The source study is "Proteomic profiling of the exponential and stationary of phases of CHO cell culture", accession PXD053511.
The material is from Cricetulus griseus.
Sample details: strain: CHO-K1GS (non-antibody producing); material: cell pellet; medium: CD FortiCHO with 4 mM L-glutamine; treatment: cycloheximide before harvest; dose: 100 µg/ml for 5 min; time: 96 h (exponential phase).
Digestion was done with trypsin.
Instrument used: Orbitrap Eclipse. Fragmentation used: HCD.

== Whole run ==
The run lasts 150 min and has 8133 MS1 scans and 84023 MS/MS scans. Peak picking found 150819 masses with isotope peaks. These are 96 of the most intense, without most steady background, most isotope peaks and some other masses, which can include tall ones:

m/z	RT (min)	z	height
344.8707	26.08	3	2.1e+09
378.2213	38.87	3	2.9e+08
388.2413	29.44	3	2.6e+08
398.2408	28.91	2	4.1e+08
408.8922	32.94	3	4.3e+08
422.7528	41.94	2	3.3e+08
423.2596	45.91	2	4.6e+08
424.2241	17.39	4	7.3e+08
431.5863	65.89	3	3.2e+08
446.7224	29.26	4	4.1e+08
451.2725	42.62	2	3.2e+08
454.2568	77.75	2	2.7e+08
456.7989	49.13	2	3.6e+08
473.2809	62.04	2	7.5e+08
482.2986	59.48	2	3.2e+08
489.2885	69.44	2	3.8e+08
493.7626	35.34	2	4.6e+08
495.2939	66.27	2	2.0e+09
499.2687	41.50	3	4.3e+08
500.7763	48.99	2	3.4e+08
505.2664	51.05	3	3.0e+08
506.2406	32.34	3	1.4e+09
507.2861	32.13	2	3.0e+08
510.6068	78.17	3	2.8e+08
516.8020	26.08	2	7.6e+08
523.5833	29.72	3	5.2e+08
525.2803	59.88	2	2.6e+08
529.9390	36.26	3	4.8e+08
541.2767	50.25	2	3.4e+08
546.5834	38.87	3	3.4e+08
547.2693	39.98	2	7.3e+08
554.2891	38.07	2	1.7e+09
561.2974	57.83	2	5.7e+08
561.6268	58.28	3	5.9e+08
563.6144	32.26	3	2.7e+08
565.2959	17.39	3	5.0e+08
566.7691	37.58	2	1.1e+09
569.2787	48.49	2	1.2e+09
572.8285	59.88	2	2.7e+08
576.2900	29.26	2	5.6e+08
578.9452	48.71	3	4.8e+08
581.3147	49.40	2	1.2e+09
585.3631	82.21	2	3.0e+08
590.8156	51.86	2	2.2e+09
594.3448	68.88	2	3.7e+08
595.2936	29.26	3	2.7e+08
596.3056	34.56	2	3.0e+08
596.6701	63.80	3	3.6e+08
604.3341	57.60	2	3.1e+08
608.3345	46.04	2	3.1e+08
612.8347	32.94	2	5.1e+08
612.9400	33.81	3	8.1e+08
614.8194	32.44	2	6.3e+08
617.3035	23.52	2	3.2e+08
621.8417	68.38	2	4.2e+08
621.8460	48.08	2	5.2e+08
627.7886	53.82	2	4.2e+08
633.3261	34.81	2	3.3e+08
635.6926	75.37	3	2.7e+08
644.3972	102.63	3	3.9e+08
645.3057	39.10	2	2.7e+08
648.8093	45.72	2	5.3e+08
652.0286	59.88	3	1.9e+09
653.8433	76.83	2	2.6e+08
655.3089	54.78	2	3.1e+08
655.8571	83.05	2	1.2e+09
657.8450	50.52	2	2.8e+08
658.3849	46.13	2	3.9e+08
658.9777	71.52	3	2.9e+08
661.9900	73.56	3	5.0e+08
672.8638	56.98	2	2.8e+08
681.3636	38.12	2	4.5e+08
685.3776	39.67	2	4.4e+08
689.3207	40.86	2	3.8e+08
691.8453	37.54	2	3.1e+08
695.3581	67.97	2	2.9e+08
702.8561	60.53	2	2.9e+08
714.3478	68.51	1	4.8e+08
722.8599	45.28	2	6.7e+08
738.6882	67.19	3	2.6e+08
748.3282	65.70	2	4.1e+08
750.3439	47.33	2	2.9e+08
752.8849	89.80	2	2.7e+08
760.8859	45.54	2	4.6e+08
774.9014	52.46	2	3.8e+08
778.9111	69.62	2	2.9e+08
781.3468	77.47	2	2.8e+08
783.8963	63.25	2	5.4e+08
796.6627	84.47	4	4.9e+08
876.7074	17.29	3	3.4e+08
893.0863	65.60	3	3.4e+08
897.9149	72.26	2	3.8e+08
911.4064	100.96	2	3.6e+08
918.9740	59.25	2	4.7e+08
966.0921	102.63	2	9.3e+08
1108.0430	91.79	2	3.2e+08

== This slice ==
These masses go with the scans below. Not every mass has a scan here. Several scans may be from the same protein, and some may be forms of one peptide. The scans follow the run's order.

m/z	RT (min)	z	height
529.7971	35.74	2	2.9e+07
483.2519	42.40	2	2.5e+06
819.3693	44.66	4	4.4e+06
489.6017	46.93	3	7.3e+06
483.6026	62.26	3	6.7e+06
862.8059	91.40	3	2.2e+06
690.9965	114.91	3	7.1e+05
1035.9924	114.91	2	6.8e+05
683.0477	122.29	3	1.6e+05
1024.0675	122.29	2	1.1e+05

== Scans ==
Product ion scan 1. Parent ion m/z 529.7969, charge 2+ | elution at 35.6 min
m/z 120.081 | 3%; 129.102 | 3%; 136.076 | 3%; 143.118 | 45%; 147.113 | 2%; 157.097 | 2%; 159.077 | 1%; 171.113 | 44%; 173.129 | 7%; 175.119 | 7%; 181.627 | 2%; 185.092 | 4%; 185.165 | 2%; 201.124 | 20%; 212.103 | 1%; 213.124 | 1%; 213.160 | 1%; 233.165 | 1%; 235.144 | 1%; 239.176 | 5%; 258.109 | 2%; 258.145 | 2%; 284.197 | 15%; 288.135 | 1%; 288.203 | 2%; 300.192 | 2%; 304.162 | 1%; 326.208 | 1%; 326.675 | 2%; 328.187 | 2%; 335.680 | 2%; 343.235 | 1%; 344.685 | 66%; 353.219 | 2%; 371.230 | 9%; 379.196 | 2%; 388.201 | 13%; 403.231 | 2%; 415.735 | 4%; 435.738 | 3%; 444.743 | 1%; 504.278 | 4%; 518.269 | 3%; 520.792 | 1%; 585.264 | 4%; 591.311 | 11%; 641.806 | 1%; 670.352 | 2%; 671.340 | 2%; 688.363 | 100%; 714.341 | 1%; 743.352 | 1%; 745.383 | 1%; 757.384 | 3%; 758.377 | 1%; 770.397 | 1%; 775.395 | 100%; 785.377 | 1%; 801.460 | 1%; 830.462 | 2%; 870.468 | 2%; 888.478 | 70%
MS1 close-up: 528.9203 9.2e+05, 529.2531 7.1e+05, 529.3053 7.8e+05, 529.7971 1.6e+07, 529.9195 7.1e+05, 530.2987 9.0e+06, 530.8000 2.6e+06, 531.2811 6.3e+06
Peak assignments:
175.119	y1+ +R
304.162	y2+ +E
403.231	y3+ +V
504.278	y4+ +T
591.311	y5+ +S
688.363	y6+ +P
344.685	y6++
775.395	y7+ +S
388.201	y7++
888.478	y8+ +I
444.743	y8++
171.113	b2+ +AV
284.197	b3+ +I
371.230	b4+ +S
670.352	y6-H2O+
671.340	y6-NH3+
335.680	y6-H2O++
757.384	y7-H2O+
379.196	y7-H2O++
870.468	y8-H2O+
435.738	y8-H2O++
353.219	b4-H2O+
143.118	a2+
343.235	a4+
520.792	p-H2O++
157.097	SP-CO internal
173.129	IS-CO internal
185.092	SP internal
185.165	VI-CO internal
201.124	IS internal
213.160	VI internal
300.192	VIS internal
Putative peptide: AVISPSTVER (0.99)

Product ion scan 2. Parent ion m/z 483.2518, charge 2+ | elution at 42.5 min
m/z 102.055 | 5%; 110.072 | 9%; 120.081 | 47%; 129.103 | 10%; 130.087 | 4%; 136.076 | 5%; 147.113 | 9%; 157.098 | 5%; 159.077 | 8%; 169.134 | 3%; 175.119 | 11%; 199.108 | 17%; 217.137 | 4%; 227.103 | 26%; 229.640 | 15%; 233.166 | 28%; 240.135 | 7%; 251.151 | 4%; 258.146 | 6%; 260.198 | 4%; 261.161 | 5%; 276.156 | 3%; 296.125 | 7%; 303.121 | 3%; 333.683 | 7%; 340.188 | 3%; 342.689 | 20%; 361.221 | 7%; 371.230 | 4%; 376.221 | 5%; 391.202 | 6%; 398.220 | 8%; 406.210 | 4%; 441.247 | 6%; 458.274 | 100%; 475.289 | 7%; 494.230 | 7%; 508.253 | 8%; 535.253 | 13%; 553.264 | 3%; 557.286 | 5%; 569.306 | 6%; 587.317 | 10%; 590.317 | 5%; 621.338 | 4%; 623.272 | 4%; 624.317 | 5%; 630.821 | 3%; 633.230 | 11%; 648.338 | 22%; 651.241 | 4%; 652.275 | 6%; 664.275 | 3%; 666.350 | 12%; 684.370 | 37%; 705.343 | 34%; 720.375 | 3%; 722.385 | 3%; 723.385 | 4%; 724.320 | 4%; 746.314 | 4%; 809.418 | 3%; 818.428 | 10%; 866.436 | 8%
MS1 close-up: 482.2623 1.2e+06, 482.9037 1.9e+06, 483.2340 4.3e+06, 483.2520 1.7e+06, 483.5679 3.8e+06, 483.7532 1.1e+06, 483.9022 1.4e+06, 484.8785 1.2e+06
Peak assignments:
147.113	y1+ +K
376.221	y4+ +GTA
475.289	y5+ +V
590.317	y6+ +D
705.343	y7+ +D
818.428	y8+ +L
261.161	b2+ +FL
129.103	y1-H2O+
130.087	y1-NH3+
233.166	a2+
240.135	VGT-H2O internal
258.146	VGT internal
120.081	immonium F
Putative peptide: FLDDVGTAK (0.99)
Apparently also in the isolation window: VGSTIFGER/2 at m/z 483.26, with b2+ 157.098, y1+ 175.119, y4+ 508.253, y5+ 621.338, y6+ 722.385, y7+ 809.418, y8+ 866.436

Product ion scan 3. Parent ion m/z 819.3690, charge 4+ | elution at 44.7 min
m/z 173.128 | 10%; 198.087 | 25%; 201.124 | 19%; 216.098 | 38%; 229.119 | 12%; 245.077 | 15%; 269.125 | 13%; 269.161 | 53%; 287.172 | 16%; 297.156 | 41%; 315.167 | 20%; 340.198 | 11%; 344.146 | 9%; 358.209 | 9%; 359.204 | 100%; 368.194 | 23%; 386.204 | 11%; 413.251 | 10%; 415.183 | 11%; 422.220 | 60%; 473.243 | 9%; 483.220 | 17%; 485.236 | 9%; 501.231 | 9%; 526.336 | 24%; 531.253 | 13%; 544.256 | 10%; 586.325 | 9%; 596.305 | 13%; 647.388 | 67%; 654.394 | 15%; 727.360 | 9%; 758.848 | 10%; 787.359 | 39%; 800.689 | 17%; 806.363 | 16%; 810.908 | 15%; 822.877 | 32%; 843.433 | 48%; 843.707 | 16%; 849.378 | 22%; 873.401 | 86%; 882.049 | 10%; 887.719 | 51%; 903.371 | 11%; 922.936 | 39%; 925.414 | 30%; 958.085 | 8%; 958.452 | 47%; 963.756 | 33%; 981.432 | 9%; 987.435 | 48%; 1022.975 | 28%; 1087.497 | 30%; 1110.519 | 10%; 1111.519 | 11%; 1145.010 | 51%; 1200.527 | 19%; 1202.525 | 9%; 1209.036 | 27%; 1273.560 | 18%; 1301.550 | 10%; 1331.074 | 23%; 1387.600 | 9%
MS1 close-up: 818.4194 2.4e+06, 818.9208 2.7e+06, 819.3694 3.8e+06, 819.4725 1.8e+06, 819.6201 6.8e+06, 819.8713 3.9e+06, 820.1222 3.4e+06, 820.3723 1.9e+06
Peak assignments:
359.204	y3+ +PSR
531.253	y5+ +GD
843.433	y8+ +PSK
422.220	y8++
958.452	y9+ +D
1087.497	y10+ +E
544.256	y10++
1202.525	y11+ +D
758.848	y14++ +GKE
787.359	y15++ +G
822.877	y16++ +A
873.401	y17++ +T
922.936	y18++ +V
1022.975	y20++ +EA
1145.010	y22++ +DE
1209.036	y23++ +Q
806.363	y23+++
1273.560	y24++ +E
849.378	y24+++
1331.074	y25++ +D
887.719	y25+++
925.414	y26+++ +L
963.756	y27+++ +D
987.435	y28+++ +A
216.098	b3+ +GGT
315.167	b4+ +V
386.204	b5+ +A
501.231	b6+ +D
1200.527	y23-NH3++
198.087	b3-H2O+
297.156	b4-H2O+
368.194	b5-H2O+
483.220	b6-H2O+
596.305	b7-H2O+
287.172	a4+
358.209	a5+
173.128	TV-CO internal
201.124	TV internal
229.119	DL internal
245.077	DE internal
344.146	DLD internal
415.183	ADLD internal
485.236	PSKGD internal
Putative peptide: GGTVADLDEQDEEAVTAGGKEDEDPSKGDPSR (0.99)

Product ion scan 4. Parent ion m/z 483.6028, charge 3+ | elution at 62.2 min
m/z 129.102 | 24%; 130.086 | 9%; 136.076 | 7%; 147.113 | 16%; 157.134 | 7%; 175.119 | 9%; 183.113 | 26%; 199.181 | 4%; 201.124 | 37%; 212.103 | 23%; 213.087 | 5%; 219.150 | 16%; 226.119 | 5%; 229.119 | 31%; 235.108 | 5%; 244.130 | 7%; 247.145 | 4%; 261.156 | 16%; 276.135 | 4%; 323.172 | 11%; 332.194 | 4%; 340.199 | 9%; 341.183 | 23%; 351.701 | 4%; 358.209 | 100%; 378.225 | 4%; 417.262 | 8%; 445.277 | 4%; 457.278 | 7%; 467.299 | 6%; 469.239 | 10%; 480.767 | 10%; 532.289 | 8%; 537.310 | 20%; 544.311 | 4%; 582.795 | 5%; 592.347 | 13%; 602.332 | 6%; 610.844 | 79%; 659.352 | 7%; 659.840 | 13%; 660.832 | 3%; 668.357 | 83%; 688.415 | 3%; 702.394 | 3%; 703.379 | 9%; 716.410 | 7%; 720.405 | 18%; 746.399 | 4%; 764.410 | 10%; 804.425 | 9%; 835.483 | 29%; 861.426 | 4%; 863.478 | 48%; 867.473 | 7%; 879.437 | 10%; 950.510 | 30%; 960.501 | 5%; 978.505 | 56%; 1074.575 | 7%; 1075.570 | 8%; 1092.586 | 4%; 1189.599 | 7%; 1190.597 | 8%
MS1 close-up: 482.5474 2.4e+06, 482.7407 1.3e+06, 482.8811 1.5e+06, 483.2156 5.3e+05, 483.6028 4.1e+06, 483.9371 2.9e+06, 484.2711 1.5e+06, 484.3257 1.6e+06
Peak assignments:
147.113	y1+ +K
261.156	y2+ +N
358.209	y3+ +P
457.278	y4+ +V
544.311	y5+ +S
804.425	y7+ +PY
480.767	y8++ +R
537.310	y9++ +L
610.844	y10++ +F
668.357	y11++ +D
229.119	b2+ +LD
129.102	y1-H2O+
130.086	y1-NH3+
244.130	y2-NH3+
340.199	y3-H2O+
341.183	y3-NH3+
602.332	y10-NH3++
659.352	y11-H2O++
659.840	y11-NH3++
201.124	a2+
212.103	PN internal
417.262	FLR internal
532.289	DFLR internal
136.076	immonium Y
Putative peptide: LDFLRPYSVPNK (0.99)

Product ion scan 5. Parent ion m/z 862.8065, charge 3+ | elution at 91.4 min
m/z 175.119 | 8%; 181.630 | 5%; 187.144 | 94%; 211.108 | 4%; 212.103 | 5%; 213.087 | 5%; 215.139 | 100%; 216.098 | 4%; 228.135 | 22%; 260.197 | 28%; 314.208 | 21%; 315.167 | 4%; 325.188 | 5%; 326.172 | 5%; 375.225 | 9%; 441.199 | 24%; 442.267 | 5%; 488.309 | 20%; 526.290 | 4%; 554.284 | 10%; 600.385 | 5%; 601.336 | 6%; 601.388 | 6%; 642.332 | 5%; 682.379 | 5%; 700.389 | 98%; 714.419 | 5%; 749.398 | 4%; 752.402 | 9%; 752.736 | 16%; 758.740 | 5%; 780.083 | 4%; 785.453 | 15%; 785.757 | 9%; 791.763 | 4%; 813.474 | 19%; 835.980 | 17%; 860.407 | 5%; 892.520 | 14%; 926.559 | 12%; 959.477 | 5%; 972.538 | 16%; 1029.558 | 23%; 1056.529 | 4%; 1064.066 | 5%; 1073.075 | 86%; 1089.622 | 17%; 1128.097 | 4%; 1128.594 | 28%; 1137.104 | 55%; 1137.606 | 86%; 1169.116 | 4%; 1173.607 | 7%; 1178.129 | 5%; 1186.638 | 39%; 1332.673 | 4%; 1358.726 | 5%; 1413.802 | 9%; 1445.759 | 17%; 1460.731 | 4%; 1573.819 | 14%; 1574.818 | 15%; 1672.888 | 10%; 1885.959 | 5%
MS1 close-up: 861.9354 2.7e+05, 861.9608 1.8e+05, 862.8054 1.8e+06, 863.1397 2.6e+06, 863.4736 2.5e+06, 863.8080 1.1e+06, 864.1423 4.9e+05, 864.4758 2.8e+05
Peak assignments:
260.197	y2+ +LK
375.225	y3+ +D
488.309	y4+ +I
700.389	y6+ +PD
813.474	y7+ +I
926.559	y8+ +L
1089.622	y9+ +Y
1413.802	y12+ +PNI
785.453	y13++ +R
835.980	y14++ +T
892.520	y15++ +L
972.538	y16++ +C[Carbamidomethyl]
1029.558	y17++ +N
1073.075	y18++ +S
1137.104	y19++ +Q
1186.638	y20++ +V
215.139	b2+ +TL
314.208	b3+ +V
442.267	b4+ +Q
1173.607	b10+
749.398	b13++ +PNI
682.379	y6-H2O+
1064.066	y18-H2O++
1128.097	y19-H2O++
1128.594	y19-NH3++
1178.129	y20-NH3++
187.144	a2+
212.103	PN internal
213.087	PD internal
216.098	QS internal
228.135	VQ internal
315.167	VQS internal
325.188	PNI internal
326.172	IPD internal
441.199	PDID internal
554.284	PDIDL internal
601.336	PNIYL internal
714.419	PNIYLI internal
1137.606	y19++ 13C
Putative peptide: TLVQSNC[Carbamidomethyl]LTRPNIYLIPDIDLK (0.99)

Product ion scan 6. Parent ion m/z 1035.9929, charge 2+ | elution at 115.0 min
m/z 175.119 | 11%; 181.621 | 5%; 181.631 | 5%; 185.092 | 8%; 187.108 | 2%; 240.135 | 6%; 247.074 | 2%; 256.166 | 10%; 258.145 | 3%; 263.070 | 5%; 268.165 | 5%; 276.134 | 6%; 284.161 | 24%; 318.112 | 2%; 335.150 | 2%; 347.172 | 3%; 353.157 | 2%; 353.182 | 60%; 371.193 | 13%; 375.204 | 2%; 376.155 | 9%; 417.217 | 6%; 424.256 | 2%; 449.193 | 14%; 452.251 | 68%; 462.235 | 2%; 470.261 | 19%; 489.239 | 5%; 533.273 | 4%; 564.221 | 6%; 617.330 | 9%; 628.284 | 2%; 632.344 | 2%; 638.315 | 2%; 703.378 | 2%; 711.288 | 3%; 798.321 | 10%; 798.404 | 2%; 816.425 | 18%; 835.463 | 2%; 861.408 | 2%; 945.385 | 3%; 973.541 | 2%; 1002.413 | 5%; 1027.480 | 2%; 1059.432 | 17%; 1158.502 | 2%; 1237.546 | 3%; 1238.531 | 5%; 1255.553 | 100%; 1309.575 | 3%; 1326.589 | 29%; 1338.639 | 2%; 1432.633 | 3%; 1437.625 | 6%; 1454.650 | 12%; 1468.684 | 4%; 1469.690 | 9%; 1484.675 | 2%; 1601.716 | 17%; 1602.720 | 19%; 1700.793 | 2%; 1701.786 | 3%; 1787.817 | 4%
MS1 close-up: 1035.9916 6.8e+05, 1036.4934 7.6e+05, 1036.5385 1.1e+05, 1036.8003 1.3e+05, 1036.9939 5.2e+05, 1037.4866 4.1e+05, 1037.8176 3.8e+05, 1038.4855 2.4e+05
Peak assignments:
175.119	y1+ +R
335.150	y2+ +C[Carbamidomethyl]
449.193	y3+ +N
564.221	y4+ +D
711.288	y5+ +F
798.321	y6+ +S
945.385	y7+ +F
1002.413	y8+ +G
1059.432	y9+ +G
1158.502	y10+ +V
1255.553	y11+ +P
628.284	y11++
1326.589	y12+ +A
1454.650	y13+ +Q
1601.716	y14+ +F
1700.793	y15+ +V
1787.817	y16+ +S
185.092	b2+ +[Acetyl]-AA
284.161	b3+ +V
371.193	b4+ +S
470.261	b5+ +V
617.330	b6+ +F
816.425	b8+ +QA
1237.546	y11-H2O+
1238.531	y11-NH3+
1309.575	y12-NH3+
1437.625	y13-NH3+
353.182	b4-H2O+
452.251	b5-H2O+
256.166	a3+
1027.480	p-NH3++
187.108	VS internal
240.135	AVS-H2O internal
258.145	AVS internal
268.165	APV internal
276.134	FQ internal
347.172	FQA internal
375.204	VFQ internal
462.235	SVFQ internal
1602.720	y14+ 13C
1701.786	y15+ 13C
Putative peptide: [Acetyl]-AAVSVFQAPVGGFSFDNC[Carbamidomethyl]R (0.99)

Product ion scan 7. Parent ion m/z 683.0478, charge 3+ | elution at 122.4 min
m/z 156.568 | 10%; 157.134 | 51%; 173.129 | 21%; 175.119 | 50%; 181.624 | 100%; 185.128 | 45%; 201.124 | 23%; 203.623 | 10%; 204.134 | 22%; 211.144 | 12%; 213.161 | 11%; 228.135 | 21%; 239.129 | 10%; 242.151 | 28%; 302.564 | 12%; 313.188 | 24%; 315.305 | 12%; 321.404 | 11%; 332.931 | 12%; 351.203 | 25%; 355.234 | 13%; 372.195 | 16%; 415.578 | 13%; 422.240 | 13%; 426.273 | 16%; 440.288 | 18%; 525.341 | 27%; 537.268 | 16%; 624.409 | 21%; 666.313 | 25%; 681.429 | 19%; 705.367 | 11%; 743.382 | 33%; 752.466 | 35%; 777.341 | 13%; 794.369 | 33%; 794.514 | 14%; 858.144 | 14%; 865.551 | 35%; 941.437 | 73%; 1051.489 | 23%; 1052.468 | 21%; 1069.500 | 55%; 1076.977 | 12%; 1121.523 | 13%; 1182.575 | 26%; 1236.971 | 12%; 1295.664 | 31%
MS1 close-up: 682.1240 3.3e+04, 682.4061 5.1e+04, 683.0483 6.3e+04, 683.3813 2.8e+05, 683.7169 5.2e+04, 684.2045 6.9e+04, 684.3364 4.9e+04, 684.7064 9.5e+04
Peak assignments:
204.134	y2+ +GK
351.203	y3+ +F
422.240	y4+ +A
537.268	y5+ +D
666.313	y6+ +E
794.369	y7+ +Q
941.437	y8+ +F
1069.500	y9+ +Q
1182.575	y10+ +L
1295.664	y11+ +L
185.128	b2+ +AL
313.188	b4+ +AG
426.273	b5+ +L
525.341	b6+ +V
624.409	b7+ +V
752.466	b8+ +Q
865.551	b9+ +L
777.341	y7-NH3+
1051.489	y9-H2O+
1052.468	y9-NH3+
157.134	a2+
213.161	LV internal
228.135	VQ internal
242.151	QL internal
355.234	QLL internal
440.288	LVVQ internal
Putative peptide: ALAGLVVQLLQFQEDAFGK (0.99)

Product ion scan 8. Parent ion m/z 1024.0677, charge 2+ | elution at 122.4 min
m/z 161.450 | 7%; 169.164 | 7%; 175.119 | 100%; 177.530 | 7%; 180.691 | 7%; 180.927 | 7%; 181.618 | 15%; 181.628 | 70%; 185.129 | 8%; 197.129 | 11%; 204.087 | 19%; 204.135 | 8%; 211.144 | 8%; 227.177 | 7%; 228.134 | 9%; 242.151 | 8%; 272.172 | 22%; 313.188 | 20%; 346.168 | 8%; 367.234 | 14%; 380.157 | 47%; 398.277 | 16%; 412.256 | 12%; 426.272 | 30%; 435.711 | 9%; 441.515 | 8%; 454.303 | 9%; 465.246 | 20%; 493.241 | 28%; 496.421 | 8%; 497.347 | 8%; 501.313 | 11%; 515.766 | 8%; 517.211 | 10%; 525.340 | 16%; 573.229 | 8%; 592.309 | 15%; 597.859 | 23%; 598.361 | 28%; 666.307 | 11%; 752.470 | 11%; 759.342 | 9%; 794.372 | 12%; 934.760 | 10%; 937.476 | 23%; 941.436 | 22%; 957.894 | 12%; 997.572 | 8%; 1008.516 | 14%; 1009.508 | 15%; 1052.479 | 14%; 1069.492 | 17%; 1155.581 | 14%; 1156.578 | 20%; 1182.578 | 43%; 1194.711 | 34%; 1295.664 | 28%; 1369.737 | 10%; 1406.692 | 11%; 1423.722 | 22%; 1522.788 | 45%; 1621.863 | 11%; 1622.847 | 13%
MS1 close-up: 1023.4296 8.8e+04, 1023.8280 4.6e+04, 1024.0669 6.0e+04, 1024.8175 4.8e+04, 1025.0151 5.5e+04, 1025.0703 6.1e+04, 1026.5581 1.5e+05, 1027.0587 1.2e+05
The same neutral mass as scan 7, at another charge and at about the same time. Shared peaks include that scan's b8+, y2+, y6+, y7+, y8+, y9+, y10+ and y11+.
Peak assignments:
204.135	y2+ +GK
666.307	y6+
794.372	y7+ +Q
941.436	y8+ +F
1069.492	y9+ +Q
1182.578	y10+ +L
1295.664	y11+ +L
1423.722	y12+ +Q
1522.788	y13+ +V
1621.863	y14+ +V
185.129	b2+ +AL
313.188	b4+ +AG
426.272	b5+ +L
525.340	b6+ +V
752.470	b8+ +VQ
1052.479	y9-NH3+
1406.692	y12-NH3+
398.277	a5+
497.347	a6+
242.151	LAG internal
454.303	VQLL internal
Putative peptide: ALAGLVVQLLQFQEDAFGK (0.99)

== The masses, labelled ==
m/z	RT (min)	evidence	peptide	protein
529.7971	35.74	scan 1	AVISPSTVER	NDUFB11
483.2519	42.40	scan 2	FLDDVGTAK	Bag2
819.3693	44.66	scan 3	GGTVADLDEQDEEAVTAGGKEDEDPSKGDPSR	Smarcc1
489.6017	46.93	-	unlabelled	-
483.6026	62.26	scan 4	LDFLRPYSVPNK	Psmb7
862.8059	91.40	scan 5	TLVQSNC[Carbamidomethyl]LTRPNIYLIPDIDLK	Smarcc1
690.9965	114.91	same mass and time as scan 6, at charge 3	[Acetyl]-AAVSVFQAPVGGFSFDNC[Carbamidomethyl]R	Psmb7
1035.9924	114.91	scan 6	[Acetyl]-AAVSVFQAPVGGFSFDNC[Carbamidomethyl]R	Psmb7
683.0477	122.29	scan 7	ALAGLVVQLLQFQEDAFGK	Smarcc1
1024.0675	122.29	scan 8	ALAGLVVQLLQFQEDAFGK	Smarcc1

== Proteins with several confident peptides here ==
- Scans 3, 5, 7 and 8: 3 peptides of SWI/SNF complex subunit SMARCC1 isoform X2 (Smarcc1, A0A8C2LFA2). These scans cover residues 75-93, 157-178 and 401-432 of its 1109 residues.
- Scans 4 and 6: 2 peptides of Proteasome subunit beta (Psmb7, G3I9D3). These scans cover residues 2-20 and 226-237 of its 277 residues.